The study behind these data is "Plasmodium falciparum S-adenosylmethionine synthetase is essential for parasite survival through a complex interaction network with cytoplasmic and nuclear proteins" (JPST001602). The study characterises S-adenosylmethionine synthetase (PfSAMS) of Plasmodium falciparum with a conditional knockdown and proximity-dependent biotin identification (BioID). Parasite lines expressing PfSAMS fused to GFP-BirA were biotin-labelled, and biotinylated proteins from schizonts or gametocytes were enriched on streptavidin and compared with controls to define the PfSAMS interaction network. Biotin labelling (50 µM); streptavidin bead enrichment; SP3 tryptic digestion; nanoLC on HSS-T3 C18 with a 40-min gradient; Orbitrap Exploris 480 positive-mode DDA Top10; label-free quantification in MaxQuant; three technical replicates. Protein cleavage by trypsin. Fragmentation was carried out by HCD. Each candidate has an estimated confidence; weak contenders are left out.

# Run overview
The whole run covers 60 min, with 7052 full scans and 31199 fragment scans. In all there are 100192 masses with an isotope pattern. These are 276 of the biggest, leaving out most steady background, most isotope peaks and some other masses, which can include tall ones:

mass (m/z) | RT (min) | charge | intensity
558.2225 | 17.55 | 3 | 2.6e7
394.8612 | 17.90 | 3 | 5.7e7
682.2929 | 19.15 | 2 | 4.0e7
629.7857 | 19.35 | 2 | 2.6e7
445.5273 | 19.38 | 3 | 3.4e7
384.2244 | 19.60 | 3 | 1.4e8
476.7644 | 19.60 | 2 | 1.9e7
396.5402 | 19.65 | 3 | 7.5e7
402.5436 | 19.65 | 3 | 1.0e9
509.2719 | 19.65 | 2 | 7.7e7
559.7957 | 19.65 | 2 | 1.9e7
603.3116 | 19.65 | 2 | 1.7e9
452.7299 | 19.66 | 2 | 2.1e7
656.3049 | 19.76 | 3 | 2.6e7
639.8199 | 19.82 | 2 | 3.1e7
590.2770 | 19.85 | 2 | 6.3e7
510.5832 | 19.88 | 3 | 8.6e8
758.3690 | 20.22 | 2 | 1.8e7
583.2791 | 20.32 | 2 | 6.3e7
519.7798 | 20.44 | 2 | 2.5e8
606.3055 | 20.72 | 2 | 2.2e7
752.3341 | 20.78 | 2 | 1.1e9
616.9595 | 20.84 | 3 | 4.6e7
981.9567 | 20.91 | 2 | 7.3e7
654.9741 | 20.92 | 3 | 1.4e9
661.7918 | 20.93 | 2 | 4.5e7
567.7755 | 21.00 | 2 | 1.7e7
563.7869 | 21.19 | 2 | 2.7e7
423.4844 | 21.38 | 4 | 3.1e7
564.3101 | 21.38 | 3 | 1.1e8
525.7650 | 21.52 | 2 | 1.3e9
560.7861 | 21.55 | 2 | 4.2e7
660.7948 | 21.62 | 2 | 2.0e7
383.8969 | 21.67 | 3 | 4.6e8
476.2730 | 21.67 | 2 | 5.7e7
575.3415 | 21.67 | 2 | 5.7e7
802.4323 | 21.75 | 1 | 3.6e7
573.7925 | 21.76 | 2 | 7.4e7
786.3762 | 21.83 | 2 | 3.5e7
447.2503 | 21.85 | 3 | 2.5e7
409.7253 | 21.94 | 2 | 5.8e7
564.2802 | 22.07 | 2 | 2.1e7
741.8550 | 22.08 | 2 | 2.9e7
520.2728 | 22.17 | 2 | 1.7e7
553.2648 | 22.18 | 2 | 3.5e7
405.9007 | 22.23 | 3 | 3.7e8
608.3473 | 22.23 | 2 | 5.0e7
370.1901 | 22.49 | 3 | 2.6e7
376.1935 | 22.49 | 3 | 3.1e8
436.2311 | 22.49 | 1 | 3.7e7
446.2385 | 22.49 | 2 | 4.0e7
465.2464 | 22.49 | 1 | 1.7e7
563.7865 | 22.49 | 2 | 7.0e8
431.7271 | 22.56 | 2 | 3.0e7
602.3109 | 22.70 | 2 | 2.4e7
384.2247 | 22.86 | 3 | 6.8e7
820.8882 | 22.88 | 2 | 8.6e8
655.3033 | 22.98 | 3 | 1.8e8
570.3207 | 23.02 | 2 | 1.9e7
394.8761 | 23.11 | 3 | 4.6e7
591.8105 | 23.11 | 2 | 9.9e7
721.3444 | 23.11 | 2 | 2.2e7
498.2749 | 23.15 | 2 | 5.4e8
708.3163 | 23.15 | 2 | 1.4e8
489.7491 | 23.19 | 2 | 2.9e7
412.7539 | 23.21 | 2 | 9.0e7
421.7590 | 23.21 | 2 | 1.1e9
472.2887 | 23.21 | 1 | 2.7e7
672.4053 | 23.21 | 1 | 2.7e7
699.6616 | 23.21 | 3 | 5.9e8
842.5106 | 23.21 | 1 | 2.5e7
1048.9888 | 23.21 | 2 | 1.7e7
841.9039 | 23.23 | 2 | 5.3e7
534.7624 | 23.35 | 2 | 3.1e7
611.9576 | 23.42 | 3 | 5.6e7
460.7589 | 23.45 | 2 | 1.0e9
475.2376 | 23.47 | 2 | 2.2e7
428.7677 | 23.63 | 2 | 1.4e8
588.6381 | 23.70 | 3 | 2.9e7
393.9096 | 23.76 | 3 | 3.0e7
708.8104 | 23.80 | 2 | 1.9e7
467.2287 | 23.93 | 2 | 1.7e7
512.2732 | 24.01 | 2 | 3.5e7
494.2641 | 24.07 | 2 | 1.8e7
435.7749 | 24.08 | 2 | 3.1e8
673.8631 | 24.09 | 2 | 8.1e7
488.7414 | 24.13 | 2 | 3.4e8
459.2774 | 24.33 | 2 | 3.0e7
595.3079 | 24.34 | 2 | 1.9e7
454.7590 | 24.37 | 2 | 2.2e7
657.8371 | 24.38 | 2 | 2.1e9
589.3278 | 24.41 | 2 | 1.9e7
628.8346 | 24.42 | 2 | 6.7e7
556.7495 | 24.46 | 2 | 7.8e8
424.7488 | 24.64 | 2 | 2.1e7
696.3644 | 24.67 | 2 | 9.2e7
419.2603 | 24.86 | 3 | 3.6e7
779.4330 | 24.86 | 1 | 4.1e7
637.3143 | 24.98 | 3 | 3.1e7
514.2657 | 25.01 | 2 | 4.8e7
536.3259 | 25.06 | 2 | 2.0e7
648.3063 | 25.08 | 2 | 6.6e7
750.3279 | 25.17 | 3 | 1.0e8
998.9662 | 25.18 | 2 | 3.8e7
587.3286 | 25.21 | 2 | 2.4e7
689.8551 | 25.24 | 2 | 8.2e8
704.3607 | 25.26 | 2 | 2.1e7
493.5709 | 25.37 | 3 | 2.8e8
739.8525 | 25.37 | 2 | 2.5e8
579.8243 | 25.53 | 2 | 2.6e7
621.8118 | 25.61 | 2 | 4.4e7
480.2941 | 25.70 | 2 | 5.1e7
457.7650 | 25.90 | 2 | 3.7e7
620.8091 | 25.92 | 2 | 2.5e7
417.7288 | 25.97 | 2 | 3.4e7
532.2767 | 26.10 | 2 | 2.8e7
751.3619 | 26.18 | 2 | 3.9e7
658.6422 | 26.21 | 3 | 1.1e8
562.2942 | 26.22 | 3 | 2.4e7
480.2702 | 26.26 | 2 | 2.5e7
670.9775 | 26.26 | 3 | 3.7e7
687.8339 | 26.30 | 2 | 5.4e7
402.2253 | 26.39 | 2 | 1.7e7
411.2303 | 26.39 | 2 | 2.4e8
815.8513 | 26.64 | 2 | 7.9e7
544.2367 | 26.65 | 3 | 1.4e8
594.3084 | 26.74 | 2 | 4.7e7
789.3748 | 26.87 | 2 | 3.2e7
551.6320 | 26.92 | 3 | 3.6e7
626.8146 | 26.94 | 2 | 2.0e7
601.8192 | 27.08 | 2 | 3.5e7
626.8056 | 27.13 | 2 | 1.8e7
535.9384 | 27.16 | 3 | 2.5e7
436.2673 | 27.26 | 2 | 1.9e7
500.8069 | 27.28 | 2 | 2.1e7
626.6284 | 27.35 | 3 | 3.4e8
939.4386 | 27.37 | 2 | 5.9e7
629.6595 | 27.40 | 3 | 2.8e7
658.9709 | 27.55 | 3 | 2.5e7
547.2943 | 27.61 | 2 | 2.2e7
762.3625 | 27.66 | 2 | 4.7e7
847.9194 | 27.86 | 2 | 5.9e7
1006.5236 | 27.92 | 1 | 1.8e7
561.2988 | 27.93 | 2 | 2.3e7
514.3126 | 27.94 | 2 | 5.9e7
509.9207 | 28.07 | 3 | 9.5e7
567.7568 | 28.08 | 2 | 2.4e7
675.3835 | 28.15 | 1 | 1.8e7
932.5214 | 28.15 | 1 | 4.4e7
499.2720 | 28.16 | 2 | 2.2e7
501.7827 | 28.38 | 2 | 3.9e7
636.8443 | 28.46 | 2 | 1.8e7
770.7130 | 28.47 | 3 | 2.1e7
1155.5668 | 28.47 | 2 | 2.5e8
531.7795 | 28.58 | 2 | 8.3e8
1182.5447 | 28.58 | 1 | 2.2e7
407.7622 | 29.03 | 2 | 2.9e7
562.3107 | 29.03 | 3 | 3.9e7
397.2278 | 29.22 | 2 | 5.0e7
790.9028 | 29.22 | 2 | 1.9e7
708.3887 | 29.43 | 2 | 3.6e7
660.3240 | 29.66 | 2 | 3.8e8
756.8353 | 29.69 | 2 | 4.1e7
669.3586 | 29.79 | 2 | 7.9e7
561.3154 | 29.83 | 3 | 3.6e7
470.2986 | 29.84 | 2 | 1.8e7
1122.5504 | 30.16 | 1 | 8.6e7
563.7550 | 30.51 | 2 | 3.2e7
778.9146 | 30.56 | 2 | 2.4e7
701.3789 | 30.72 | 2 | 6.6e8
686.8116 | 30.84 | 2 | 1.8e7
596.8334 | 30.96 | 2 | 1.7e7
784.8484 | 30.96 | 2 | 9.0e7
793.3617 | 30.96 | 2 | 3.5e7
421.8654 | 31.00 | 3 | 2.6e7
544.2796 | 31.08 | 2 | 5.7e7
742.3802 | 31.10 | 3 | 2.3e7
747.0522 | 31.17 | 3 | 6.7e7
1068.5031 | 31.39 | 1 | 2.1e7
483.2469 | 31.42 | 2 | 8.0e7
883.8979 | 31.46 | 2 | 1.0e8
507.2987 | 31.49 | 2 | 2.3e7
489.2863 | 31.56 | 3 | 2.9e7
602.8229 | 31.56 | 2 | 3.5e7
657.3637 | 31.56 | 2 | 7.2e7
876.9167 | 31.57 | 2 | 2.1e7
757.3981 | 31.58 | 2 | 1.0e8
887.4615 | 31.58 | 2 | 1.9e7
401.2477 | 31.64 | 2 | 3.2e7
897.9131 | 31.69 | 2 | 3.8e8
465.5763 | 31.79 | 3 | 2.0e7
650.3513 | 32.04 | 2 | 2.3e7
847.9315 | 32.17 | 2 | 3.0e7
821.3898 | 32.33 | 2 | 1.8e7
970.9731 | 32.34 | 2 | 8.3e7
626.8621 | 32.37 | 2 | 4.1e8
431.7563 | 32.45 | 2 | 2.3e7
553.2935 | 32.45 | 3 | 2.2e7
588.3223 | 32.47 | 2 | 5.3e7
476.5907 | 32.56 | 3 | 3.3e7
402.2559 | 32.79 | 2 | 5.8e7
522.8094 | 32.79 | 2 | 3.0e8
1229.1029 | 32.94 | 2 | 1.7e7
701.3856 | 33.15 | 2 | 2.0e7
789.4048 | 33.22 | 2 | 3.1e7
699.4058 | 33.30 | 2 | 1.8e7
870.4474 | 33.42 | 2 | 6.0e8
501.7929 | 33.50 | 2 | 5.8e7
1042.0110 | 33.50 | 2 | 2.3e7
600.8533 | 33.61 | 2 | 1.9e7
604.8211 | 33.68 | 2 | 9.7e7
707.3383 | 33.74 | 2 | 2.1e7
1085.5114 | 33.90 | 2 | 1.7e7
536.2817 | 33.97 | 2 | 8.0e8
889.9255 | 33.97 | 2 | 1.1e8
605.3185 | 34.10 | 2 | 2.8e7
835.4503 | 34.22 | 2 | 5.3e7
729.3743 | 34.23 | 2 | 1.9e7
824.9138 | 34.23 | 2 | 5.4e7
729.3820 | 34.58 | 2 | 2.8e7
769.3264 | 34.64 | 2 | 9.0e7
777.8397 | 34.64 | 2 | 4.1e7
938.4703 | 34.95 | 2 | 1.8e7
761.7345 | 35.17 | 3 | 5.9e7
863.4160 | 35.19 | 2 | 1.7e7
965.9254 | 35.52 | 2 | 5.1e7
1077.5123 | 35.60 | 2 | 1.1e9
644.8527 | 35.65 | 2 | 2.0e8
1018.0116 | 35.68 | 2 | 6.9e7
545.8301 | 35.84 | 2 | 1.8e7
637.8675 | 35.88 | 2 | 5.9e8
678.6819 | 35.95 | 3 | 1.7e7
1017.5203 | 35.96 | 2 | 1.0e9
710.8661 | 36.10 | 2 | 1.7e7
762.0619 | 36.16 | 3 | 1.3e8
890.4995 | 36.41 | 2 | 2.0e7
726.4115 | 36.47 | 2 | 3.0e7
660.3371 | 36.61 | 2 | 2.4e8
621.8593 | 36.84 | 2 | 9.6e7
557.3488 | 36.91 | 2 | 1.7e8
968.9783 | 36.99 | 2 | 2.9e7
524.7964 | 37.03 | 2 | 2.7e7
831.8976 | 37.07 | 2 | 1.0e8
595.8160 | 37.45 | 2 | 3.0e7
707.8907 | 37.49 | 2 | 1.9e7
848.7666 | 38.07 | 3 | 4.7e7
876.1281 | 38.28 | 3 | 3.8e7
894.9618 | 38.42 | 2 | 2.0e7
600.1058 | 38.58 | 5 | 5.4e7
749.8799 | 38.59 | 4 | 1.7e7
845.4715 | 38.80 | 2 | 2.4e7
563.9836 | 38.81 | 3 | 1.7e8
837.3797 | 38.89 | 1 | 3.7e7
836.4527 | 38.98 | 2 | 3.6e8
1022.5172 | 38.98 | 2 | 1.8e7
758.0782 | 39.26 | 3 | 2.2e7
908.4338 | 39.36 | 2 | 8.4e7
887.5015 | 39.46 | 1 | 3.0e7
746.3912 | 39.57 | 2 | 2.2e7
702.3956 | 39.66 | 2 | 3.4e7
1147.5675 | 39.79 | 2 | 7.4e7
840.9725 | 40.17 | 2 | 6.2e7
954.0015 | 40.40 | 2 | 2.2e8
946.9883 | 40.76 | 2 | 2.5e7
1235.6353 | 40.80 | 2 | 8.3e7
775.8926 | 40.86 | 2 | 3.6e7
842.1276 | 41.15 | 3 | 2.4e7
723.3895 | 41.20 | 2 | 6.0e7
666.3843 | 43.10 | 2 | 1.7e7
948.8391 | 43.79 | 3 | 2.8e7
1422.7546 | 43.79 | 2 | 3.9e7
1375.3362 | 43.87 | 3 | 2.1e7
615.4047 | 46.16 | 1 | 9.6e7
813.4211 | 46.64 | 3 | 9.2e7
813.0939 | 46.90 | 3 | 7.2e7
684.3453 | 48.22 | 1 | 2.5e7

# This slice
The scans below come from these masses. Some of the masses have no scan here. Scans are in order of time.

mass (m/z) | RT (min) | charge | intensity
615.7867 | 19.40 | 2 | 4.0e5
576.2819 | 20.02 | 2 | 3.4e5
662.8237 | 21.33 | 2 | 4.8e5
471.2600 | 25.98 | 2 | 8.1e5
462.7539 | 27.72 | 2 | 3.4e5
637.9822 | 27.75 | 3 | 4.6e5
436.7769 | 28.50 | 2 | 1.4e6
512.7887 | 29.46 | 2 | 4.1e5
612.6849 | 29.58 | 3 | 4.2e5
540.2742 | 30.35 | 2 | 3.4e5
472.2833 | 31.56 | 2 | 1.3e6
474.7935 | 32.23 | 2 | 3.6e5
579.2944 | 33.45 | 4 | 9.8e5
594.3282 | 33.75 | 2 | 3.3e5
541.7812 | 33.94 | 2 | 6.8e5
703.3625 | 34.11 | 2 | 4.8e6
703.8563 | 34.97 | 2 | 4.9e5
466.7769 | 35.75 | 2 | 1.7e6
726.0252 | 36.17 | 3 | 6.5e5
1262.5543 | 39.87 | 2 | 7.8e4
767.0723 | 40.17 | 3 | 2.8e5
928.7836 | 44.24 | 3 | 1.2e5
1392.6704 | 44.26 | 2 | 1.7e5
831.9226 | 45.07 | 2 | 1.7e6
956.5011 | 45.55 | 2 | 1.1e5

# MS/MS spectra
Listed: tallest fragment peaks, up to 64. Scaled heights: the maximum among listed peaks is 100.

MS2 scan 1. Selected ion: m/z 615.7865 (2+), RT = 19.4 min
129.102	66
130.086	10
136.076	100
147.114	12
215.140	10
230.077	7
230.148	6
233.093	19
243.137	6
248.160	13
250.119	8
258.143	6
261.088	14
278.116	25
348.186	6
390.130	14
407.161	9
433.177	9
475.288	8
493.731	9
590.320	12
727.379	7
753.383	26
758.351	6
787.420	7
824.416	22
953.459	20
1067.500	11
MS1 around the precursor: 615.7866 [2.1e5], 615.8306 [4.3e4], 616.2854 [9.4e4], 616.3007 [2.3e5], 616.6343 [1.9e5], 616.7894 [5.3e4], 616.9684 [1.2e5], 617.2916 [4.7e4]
Fragment ions: 147.114 y1 +K, 248.160 y2 +T, 475.288 y4 +NI, 590.320 y5 +D, 753.383 y6 +Y, 824.416 y7 +A, 953.459 y8 +E, 1067.500 y9 +N, 278.116 b2 +YN, 407.161 b3 +E, 129.102 y1-H2O, 130.086 y1-NH3, 230.148 y2-H2O, 261.088 b2-NH3, 390.130 b3-NH3, 250.119 a2, 215.140 int(IT), 230.077 int(DN), 136.076 imm. Y
Interpretation: YNEAYDNITK - near certain

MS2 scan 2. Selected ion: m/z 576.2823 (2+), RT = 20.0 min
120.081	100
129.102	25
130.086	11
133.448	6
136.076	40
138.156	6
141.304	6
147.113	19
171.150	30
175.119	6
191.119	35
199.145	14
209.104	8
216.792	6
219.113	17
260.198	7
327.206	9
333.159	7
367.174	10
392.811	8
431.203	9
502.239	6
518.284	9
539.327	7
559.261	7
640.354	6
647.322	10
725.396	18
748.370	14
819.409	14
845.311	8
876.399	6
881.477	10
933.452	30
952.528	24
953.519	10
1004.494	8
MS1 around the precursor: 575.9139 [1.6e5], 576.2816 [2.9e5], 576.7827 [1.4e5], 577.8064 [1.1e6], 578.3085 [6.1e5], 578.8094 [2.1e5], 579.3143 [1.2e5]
Fragment ions: 147.113 y1 +K, 260.198 y2 +L, 518.284 y4 +EE, 647.322 y5 +E, 748.370 y6 +T, 819.409 y7 +A, 933.452 y8 +N, 1004.494 y9 +A, 219.113 b2 +FA, 333.159 b3 +N, 129.102 y1-H2O, 130.086 y1-NH3, 191.119 a2, 120.081 imm. F
Interpretation: FANATEEELK - near certain

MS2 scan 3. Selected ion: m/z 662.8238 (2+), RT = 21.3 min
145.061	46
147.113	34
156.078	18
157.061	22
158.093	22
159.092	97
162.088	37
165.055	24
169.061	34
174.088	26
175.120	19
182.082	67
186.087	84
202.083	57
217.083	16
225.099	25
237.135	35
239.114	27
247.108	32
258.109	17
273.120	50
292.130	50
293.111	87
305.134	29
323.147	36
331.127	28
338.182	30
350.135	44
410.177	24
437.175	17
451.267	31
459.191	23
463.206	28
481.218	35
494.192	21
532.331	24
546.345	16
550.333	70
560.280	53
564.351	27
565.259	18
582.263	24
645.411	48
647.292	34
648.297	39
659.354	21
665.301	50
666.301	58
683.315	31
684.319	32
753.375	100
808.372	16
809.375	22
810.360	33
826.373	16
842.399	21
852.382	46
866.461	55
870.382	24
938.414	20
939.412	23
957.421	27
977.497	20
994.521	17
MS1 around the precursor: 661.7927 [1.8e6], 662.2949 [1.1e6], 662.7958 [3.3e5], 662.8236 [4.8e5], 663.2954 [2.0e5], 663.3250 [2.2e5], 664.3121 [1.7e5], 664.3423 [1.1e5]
Fragment ions: 147.113 y1 +K, 753.375 y6, 866.461 y7 +I, 994.521 y8 +Q, 202.083 b2 +NS, 331.127 b3 +E, 459.191 b4 +Q, 977.497 y8-NH3, 174.088 a2
Interpretation: NSEQISENYIK - near certain

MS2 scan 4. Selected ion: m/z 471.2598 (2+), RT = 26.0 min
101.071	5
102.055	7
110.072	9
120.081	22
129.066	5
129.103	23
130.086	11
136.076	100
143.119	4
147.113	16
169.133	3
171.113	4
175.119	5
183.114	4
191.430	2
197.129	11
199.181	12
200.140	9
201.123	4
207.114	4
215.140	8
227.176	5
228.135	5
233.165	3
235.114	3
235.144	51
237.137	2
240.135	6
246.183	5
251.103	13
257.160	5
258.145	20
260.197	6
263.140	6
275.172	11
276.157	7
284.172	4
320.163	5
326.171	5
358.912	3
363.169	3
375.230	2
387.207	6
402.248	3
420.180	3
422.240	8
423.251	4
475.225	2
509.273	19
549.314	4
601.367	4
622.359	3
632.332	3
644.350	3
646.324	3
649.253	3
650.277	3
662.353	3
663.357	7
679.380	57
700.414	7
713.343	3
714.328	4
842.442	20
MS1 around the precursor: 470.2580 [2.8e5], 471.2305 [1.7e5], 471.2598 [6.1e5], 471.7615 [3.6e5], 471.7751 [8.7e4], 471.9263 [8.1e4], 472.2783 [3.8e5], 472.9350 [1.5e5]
Fragment ions: 147.113 y1 +K, 275.172 y2 +Q, 422.240 y3 +F, 509.273 y4 +S, 622.359 y5 +I, 679.380 y6 +G, 842.442 y7 +Y, 263.140 b2 +VY, 320.163 b3 +G, 129.103 y1-H2O, 130.086 y1-NH3, 257.160 y2-H2O, 258.145 y2-NH3, 662.353 y6-NH3, 235.144 a2, 143.119 int(GI-CO), 171.113 int(GI), 183.114 int(IS-H2O), 201.123 int(IS), 363.169 int(SFQ), 101.071 imm. Q, 120.081 imm. F, 136.076 imm. Y
Interpretation: VYGISFQK - near certain

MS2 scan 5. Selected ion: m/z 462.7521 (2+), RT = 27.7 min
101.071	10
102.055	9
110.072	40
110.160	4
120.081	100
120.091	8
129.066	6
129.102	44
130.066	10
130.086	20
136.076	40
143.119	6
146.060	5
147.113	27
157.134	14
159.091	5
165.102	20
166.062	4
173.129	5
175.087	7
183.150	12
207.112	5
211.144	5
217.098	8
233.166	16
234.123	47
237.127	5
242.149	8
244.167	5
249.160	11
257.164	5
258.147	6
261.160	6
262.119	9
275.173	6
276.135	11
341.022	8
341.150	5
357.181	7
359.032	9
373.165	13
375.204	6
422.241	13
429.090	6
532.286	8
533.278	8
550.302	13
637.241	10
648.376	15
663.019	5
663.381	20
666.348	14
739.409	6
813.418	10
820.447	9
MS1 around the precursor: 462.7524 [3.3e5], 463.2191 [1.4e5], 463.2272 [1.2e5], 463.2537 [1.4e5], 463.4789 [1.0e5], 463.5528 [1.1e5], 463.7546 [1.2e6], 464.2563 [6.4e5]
Fragment ions: 147.113 y1 +K, 275.173 y2 +Q, 422.241 y3 +F, 550.302 y4 +Q, 663.381 y5 +L, 262.119 b2 +NF, 375.204 b3 +L, 129.102 y1-H2O, 130.086 y1-NH3, 258.147 y2-NH3, 532.286 y4-H2O, 533.278 y4-NH3, 234.123 a2, 101.071 imm. Q, 120.081 imm. F
Interpretation: NFLQFQK - near certain

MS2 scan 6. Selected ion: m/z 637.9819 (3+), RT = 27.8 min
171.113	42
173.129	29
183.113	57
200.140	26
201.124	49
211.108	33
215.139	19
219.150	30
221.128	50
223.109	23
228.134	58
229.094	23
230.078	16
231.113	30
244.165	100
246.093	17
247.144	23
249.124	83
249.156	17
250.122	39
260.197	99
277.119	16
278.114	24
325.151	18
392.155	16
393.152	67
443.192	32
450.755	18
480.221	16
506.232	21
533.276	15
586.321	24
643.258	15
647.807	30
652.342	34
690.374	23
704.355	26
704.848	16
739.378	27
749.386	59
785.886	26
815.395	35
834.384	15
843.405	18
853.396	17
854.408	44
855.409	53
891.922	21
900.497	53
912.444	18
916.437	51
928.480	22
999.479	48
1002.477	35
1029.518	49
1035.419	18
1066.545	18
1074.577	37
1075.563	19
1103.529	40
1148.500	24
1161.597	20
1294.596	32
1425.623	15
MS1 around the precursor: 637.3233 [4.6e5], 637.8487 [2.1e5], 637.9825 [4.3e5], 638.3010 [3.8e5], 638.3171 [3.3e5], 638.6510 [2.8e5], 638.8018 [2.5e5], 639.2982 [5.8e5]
Fragment ions: 260.197 y2 +IK, 652.342 y5 +YND, 815.395 y6 +Y, 928.480 y7 +L, 533.276 y8++ +H, 1294.596 y10 +ND, 647.807 y10++, 704.355 y11++ +I, 785.886 y12++ +Y, 228.134 b2 +LN, 834.384 y13-NH3++, 211.108 b2-NH3, 325.151 b3-NH3, 200.140 a2, 392.155 int(NNY), 480.221 int(INDH)
Interpretation: LNNYINDHLYYNDIK - near certain

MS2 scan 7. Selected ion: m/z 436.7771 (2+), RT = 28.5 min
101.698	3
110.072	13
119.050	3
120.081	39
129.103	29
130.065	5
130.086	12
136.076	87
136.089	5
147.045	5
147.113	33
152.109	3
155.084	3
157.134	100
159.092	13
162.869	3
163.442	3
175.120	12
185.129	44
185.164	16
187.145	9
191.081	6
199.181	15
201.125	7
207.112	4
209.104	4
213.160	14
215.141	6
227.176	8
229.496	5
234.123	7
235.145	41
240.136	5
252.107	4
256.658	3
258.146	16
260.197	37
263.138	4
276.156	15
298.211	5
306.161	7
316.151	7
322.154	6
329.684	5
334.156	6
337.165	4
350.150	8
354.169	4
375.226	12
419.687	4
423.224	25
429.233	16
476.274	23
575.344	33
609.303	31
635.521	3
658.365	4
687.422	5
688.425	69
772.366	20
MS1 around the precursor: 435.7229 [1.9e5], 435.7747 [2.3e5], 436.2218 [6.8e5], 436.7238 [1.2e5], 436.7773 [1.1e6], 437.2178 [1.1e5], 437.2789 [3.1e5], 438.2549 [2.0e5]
Fragment ions: 147.113 y1 +K, 260.197 y2 +I, 375.226 y3 +D, 476.274 y4 +T, 575.344 y5 +V, 688.425 y6 +L, 185.129 b2 +AL, 298.211 b3 +L, 129.103 y1-H2O, 130.086 y1-NH3, 157.134 a2, 316.151 int(VTD), 429.233 int(LVTD)
Interpretation: ALLVTDIK - near certain

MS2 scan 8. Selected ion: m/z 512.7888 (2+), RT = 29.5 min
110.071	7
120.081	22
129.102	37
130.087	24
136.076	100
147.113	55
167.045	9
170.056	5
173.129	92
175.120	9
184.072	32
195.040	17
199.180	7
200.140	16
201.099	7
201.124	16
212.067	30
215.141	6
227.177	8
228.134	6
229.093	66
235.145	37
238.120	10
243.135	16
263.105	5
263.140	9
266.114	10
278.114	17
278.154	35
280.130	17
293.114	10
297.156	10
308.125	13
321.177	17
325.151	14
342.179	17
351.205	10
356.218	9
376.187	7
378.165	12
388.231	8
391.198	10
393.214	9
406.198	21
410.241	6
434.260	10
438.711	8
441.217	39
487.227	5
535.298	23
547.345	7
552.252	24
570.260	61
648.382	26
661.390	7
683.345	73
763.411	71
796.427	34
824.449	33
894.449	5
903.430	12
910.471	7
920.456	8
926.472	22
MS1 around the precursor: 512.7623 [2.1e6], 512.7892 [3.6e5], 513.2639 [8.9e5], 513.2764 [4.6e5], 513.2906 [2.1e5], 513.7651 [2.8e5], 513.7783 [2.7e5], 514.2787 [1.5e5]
Fragment ions: 147.113 y1 +K, 321.177 y3 +SS, 434.260 y4 +I, 547.345 y5 +L, 661.390 y6 +N, 824.449 y7 +Y, 201.124 b2 +SI, 129.102 y1-H2O, 130.087 y1-NH3, 173.129 a2, 391.198 int(IYN), 136.076 imm. Y
Interpretation: SIYNLISSK - near certain
Likely interfering peptide: NNIIEYMK/2 at m/z 512.76, with 229.093 b2, 278.154 y2, 342.179 b3, 441.217 y3, 570.260 y4, 683.345 y5, 796.427 y6, 910.471 y7

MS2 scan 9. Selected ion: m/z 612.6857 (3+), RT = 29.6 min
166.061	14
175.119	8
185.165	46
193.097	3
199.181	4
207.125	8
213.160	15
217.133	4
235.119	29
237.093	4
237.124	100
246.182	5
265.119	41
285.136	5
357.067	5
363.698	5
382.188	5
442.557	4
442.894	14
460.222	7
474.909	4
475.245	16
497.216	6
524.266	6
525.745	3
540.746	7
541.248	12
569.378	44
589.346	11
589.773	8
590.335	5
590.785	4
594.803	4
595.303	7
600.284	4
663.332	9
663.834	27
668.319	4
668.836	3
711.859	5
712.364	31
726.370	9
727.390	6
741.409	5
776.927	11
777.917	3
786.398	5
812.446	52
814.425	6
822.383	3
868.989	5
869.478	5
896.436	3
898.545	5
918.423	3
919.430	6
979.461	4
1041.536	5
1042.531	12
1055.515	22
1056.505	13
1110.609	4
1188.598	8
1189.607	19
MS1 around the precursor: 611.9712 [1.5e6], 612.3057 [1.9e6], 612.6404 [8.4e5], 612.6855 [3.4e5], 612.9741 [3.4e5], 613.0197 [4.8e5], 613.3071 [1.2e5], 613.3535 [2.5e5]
Fragment ions: 175.119 y1 +R, 569.378 y5, 898.545 y8 +TLD, 1110.609 y10 +PD, 741.409 y13++ +TNR, 776.927 y14++ +A, 812.446 y15++ +A, 868.989 y16++ +I, 213.160 b2 +VI, 185.165 a2
Interpretation: VIAATNRPDTLDPALLR - near certain

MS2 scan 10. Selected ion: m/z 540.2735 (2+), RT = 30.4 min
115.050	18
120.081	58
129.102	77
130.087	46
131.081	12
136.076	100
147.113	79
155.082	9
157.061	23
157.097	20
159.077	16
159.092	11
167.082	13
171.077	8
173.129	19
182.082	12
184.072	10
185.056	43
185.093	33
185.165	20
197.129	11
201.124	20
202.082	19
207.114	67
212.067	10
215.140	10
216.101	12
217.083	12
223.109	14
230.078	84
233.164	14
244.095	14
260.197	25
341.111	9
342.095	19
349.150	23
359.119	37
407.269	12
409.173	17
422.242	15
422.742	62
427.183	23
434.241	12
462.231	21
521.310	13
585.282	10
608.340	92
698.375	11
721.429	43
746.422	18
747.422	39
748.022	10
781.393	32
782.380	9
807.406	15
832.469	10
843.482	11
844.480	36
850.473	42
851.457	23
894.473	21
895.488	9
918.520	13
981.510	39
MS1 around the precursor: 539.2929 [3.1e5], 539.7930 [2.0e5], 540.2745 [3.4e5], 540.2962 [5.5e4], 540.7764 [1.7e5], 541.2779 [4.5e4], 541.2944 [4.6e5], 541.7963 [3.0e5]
Fragment ions: 147.113 y1 +K, 608.340 y5, 721.429 y6 +I, 244.095 b2 +NE, 359.119 b3 +D, 585.282 b5 +II, 129.102 y1-H2O, 130.087 y1-NH3, 341.111 b3-H2O, 342.095 b3-NH3, 216.101 a2, 349.150 int(NFS), 120.081 imm. F
Interpretation: NEDIINFSK - likely

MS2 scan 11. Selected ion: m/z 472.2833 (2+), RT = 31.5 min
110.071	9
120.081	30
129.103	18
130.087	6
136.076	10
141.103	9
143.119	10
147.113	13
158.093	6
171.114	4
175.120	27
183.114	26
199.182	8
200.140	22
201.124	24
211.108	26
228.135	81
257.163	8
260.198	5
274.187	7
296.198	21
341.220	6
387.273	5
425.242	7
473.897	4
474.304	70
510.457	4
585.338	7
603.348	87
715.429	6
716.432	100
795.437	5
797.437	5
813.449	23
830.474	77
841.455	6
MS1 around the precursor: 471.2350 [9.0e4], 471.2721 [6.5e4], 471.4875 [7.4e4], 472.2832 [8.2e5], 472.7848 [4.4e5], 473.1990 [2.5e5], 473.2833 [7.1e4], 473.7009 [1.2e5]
Fragment ions: 175.120 y1 +R, 274.187 y2 +V, 387.273 y3 +L, 474.304 y4 +S, 603.348 y5 +E, 716.432 y6 +I, 830.474 y7 +N, 228.135 b2 +IN, 341.220 b3 +I, 158.093 y1-NH3, 257.163 y2-NH3, 585.338 y5-H2O, 813.449 y7-NH3, 211.108 b2-NH3, 200.140 a2, 183.114 int(SL-H2O), 201.124 int(SL)
Interpretation: INIESLVR - near certain

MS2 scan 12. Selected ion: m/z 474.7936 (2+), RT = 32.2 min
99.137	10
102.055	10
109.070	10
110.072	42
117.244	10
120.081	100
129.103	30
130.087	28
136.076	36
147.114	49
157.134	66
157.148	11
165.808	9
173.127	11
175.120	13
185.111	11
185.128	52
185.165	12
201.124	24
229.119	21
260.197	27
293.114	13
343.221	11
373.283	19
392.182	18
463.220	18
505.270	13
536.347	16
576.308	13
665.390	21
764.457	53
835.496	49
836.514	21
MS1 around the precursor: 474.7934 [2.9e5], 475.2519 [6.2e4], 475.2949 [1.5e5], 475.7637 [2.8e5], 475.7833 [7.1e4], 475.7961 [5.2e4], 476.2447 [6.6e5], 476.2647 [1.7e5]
Fragment ions: 147.114 y1 +K, 260.197 y2 +L, 373.283 y3 +L, 536.347 y4 +Y, 665.390 y5 +E, 764.457 y6 +V, 835.496 y7 +A, 185.128 b2 +IA, 576.308 b5 +VEY, 129.103 y1-H2O, 130.087 y1-NH3, 157.134 a2, 201.124 int(VE-CO), 229.119 int(VE), 293.114 int(EY), 392.182 int(VEY), 463.220 int(AVEY), 505.270 int(VEYL), 102.055 imm. E, 136.076 imm. Y
Interpretation: IAVEYLLK - near certain

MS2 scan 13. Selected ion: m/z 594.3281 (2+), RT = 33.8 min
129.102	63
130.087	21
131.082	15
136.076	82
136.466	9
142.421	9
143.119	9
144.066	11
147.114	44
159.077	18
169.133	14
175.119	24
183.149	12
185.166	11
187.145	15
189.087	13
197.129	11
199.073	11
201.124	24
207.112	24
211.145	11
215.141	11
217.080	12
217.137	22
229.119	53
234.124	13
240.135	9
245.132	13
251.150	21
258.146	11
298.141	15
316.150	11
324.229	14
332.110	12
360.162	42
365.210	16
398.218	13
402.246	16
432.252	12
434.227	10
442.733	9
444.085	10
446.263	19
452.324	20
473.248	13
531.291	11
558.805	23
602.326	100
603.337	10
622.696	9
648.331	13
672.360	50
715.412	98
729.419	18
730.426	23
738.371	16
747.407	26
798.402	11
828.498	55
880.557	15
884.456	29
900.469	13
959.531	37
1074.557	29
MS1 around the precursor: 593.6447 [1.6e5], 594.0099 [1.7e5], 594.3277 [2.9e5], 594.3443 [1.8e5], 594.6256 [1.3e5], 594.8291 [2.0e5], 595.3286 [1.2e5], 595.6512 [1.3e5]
Fragment ions: 175.119 y1 +R, 402.246 y3 +NL, 531.291 y4 +E, 602.326 y5 +A, 715.412 y6 +L, 828.498 y7 +L, 959.531 y8 +M, 1074.557 y9 +D, 229.119 b2 +ID, 360.162 b3 +M, 473.248 b4 +L, 201.124 a2
Interpretation: IDMLLAENLR - near certain

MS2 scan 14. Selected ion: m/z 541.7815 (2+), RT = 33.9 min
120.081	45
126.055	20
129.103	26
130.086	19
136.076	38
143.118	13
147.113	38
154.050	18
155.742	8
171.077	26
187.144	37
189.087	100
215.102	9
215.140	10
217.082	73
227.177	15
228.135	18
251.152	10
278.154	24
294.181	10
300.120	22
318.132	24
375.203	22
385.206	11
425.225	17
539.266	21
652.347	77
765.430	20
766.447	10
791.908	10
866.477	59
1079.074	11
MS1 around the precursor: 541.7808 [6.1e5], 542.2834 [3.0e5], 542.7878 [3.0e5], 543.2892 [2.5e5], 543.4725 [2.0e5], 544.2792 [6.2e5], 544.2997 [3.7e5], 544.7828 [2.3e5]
Fragment ions: 147.113 y1 +K, 278.154 y2 +M, 425.225 y3 +F, 539.266 y4 +N, 652.347 y5 +L, 765.430 y6 +I, 866.477 y7 +T, 217.082 b2 +SE, 318.132 b3 +T, 129.103 y1-H2O, 130.086 y1-NH3, 300.120 b3-H2O, 189.087 a2, 187.144 int(TI-CO), 215.140 int(TI), 227.177 int(IL), 228.135 int(LN), 375.203 int(LNF), 120.081 imm. F
Interpretation: SETILNFMK - near certain

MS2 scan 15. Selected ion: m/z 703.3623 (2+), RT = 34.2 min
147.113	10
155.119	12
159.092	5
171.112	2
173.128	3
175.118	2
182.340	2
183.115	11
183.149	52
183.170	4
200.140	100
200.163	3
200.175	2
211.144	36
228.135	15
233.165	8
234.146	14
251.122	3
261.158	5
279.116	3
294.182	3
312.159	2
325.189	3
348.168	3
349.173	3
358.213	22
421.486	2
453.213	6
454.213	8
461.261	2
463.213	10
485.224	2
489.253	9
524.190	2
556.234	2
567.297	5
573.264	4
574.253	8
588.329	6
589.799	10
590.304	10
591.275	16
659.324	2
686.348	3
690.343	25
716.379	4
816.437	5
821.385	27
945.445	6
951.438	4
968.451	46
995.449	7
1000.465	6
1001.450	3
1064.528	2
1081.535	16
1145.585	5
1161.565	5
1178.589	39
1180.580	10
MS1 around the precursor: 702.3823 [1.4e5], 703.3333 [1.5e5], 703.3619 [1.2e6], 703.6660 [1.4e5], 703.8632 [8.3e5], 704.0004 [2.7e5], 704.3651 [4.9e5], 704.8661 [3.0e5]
Fragment ions: 147.113 y1 +K, 234.146 y2 +S, 349.173 y3 +D, 463.213 y4 +N, 591.275 y5 +Q, 690.343 y6 +V, 821.385 y7 +M, 968.451 y8 +F, 1081.535 y9 +L, 1178.589 y10 +P, 589.799 y10++, 228.135 b2 +NI, 325.189 b3 +P, 716.379 b6 +LFM, 573.264 y5-H2O, 574.253 y5-NH3, 1161.565 y10-NH3, 200.140 a2, 183.149 int(IP-CO), 211.144 int(IP), 233.165 int(LF-CO), 251.122 int(FM-CO), 261.158 int(LF), 279.116 int(FM), 358.213 int(PLF), 489.253 int(PLFM), 590.304 y10++ 13C
Interpretation: NIPLFMVQNDSK - near certain

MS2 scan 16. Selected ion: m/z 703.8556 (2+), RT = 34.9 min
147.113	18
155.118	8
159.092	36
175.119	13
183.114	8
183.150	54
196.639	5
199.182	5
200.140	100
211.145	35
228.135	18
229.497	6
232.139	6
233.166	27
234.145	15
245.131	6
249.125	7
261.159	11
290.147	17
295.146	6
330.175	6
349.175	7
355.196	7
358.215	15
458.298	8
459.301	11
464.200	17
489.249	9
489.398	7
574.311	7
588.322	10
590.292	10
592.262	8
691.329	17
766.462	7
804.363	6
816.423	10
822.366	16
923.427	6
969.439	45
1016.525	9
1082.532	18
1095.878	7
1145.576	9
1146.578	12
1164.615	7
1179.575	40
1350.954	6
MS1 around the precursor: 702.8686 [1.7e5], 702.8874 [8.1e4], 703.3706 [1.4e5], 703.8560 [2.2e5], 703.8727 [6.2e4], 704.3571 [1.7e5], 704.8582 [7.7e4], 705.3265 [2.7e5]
Against scan 15, the neutral mass is about 0.99 Da heavier. Recurring here: that scan's b2, y1, y2 and y3. Moved by the same mass: that scan's y4 to 464.200, y5 to 592.262, y6 to 691.329, y7 to 822.366, y8 to 969.439.
Fragment ions: 147.113 y1 +K, 234.145 y2 +S, 349.175 y3 +D, 464.200 y4 +N[+0.9840], 592.262 y5 +Q, 691.329 y6 +V, 822.366 y7 +M, 969.439 y8 +F, 1082.532 y9 +L, 1179.575 y10 +P, 590.292 y10++, 228.135 b2 +NI, 804.363 y7-H2O, 200.140 a2, 183.150 int(IP-CO), 211.145 int(IP), 233.166 int(LF-CO), 261.159 int(LF), 358.215 int(PLF), 588.322 int(PLFMV)
Interpretation: NIPLFMVQN[+0.9840]DSK - near certain

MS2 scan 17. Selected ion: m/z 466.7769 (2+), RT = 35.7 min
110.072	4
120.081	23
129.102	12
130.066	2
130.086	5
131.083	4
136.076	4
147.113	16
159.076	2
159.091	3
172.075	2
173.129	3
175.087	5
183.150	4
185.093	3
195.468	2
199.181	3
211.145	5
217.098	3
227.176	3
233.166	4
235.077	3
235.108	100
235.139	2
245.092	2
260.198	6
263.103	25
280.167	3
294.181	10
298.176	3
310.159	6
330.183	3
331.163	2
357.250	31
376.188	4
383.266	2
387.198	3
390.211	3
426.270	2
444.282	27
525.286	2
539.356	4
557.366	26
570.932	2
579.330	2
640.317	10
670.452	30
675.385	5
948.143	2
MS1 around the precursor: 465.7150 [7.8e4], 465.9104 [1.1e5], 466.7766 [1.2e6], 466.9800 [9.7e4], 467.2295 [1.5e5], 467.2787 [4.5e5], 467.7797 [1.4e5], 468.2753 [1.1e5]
Fragment ions: 147.113 y1 +K, 260.198 y2 +L, 357.250 y3 +P, 444.282 y4 +S, 557.366 y5 +L, 670.452 y6 +L, 263.103 b2 +DF, 376.188 b3 +L, 129.102 y1-H2O, 130.086 y1-NH3, 426.270 y4-H2O, 539.356 y5-H2O, 245.092 b2-H2O, 235.108 a2, 183.150 int(PL-CO), 185.093 int(SP), 199.181 int(LL-CO), 211.145 int(PL), 227.176 int(LL), 280.167 int(LSP-H2O), 298.176 int(LSP), 120.081 imm. F
Interpretation: DFLLSPLK - near certain

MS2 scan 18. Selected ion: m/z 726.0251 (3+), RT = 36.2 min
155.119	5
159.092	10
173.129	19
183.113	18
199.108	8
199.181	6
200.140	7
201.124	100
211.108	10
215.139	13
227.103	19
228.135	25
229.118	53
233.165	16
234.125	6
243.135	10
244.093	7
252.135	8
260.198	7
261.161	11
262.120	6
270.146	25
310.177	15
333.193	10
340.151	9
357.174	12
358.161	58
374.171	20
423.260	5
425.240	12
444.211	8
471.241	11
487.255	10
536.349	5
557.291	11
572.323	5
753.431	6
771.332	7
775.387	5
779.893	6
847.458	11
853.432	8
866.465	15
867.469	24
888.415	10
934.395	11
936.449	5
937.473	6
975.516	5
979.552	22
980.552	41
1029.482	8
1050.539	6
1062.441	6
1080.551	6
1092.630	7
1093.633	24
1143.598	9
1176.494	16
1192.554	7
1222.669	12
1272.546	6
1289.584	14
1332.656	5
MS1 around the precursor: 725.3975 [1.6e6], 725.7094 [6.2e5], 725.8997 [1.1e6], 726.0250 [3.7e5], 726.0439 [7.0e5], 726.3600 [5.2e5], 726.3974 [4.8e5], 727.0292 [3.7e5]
Fragment ions: 261.161 y2 +NK, 771.332 y6, 934.395 y7 +Y, 1062.441 y8 +Q, 1176.494 y9 +N, 1289.584 y10 +L, 888.415 y14++, 201.124 b2 +IS, 1272.546 y10-NH3, 936.449 y15-NH3++, 183.113 b2-H2O, 270.146 b3-H2O, 173.129 a2, 374.171 int(PEF), 487.255 int(LPEF)
Interpretation: ISSLPEFILNQYDEEHNK - very likely

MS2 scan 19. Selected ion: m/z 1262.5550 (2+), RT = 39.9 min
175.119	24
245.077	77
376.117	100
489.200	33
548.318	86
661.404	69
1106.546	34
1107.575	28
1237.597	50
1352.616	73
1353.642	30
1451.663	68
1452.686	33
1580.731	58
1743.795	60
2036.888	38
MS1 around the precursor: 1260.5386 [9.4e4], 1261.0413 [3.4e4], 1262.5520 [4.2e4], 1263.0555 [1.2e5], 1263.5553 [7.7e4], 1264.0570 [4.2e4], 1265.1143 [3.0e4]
Fragment ions: 175.119 y1 +R, 548.318 y4 +PYL, 661.404 y5 +L, 1106.546 y9, 1237.597 y10 +M, 1352.616 y11 +D, 1580.731 y13 +EV, 1743.795 y14 +Y, 245.077 b2 +DE, 376.117 b3 +M, 489.200 b4 +L
Interpretation: DEMLYEYEVDMNTDDLPYLR - near certain

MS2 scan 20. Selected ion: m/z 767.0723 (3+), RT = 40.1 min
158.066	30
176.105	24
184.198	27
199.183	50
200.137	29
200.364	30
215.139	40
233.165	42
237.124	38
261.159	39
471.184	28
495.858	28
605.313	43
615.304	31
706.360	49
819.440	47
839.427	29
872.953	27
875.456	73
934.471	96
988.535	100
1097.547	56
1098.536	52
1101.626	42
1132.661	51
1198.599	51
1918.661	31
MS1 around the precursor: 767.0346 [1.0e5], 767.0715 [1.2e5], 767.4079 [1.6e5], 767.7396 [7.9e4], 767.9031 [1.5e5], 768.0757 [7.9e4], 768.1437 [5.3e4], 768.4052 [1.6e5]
Fragment ions: 605.313 y5, 706.360 y6 +T, 819.440 y7 +L, 934.471 y8 +D, 1097.547 y9 +Y, 1198.599 y10 +T, 261.159 b2 +LF, 875.456 b7, 988.535 b8 +I, 1101.626 b9 +L, 839.427 b14-NH3++, 233.165 a2, 215.139 int(LT)
Interpretation: LFLKEEDILTYDLTTDLEK - near certain

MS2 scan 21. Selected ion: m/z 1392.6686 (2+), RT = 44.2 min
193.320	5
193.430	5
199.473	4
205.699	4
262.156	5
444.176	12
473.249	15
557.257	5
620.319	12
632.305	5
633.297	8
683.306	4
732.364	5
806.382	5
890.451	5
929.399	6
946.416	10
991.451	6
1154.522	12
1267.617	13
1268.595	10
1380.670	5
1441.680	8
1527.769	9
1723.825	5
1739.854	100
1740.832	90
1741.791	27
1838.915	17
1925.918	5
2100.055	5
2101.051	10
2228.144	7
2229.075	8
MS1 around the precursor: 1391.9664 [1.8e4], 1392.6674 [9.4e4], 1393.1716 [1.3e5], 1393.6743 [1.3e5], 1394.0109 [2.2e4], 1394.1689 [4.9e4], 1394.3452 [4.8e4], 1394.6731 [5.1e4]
Fragment ions: 473.249 y4, 620.319 y5 +F, 806.382 y7 +GE, 991.451 y9 +NA, 1154.522 y10 +Y, 1267.617 y11 +I, 1380.670 y12 +I, 1527.769 y13 +F, 1739.854 y15 +PD, 1838.915 y16 +V, 2100.055 y18 +NF, 444.176 b4, 557.257 b5 +I, 946.416 b8 +QNF, 929.399 b8-NH3, 2101.051 y18 13C
Interpretation: NAEEIQNFVPDFIIYNAGEFPSNR - near certain

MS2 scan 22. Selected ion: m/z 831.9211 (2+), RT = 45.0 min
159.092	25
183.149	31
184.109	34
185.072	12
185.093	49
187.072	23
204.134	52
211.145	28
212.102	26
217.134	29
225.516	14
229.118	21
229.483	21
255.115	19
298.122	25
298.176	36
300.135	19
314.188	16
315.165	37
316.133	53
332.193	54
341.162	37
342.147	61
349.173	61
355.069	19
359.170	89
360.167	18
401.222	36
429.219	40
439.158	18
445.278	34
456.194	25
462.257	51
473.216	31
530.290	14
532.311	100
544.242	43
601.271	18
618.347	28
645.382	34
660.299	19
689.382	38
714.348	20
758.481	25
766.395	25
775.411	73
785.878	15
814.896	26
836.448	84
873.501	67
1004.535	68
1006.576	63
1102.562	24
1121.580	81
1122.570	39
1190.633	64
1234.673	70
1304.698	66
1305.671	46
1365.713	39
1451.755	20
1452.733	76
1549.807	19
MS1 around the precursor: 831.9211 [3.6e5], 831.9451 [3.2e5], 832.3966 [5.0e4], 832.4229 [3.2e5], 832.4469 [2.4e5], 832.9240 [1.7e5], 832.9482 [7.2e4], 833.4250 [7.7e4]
Fragment ions: 204.134 y2 +GK, 332.193 y3 +Q, 445.278 y4 +L, 532.311 y5 +S, 645.382 y6 +I, 758.481 y7 +L, 873.501 y8 +D, 1004.535 y9 +M, 1190.633 y10 +W, 1451.755 y12 +FN, 212.102 b2 +NP, 359.170 b3 +F, 473.216 b4 +N, 315.165 y3-NH3, 766.395 y13-NH3++, 341.162 b3-H2O, 342.147 b3-NH3, 456.194 b4-NH3, 184.109 a2, 159.092 imm. W
Interpretation: NPFNWMDLISLQGK - near certain
Likely interfering peptide: IPSMLDGIFAGVISDK/2 at m/z 831.94, with 211.145 b2, 298.176 b3, 349.173 y3, 429.219 b4, 462.257 y4, 618.347 y6, 689.382 y7, 714.348 b7, 836.448 y8, 1102.562 b11, 1121.580 y11, 1234.673 y12, 1365.713 y13, 1452.733 y14

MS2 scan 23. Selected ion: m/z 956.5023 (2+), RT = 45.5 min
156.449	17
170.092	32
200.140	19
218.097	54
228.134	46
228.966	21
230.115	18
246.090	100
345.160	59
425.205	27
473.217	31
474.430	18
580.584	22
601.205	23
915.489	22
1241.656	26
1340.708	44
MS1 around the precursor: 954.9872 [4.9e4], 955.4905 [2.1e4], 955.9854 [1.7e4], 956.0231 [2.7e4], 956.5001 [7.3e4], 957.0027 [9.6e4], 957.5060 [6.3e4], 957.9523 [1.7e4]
Fragment ions: 425.205 y3 +YDK, 1241.656 y10, 1340.708 y11 +V, 246.090 b2 +NM, 345.160 b3 +V, 473.217 b4 +Q, 218.097 a2, 200.140 int(VQ-CO), 228.134 int(VQ)
Interpretation: NMVQVVNTFDIILYDK - very likely

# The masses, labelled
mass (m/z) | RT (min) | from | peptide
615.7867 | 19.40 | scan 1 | YNEAYDNITK
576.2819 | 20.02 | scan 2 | FANATEEELK
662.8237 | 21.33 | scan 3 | NSEQISENYIK
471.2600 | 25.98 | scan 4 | VYGISFQK
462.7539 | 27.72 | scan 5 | NFLQFQK
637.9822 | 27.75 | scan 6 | LNNYINDHLYYNDIK
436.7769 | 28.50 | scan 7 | ALLVTDIK
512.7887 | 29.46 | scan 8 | SIYNLISSK
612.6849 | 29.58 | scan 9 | VIAATNRPDTLDPALLR
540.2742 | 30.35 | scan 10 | NEDIINFSK (uncertain)
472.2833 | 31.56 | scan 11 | INIESLVR
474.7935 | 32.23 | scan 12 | IAVEYLLK
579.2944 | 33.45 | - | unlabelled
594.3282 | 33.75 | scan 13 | IDMLLAENLR
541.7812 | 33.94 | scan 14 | SETILNFMK
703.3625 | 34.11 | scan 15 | NIPLFMVQNDSK
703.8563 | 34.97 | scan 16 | NIPLFMVQN[+0.9840]DSK
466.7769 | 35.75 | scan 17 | DFLLSPLK
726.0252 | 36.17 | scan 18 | ISSLPEFILNQYDEEHNK
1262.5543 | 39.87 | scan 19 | DEMLYEYEVDMNTDDLPYLR
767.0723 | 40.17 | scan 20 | LFLKEEDILTYDLTTDLEK
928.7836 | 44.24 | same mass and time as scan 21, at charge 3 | NAEEIQNFVPDFIIYNAGEFPSNR
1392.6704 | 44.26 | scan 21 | NAEEIQNFVPDFIIYNAGEFPSNR
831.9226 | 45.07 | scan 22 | NPFNWMDLISLQGK
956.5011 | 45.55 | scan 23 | NMVQVVNTFDIILYDK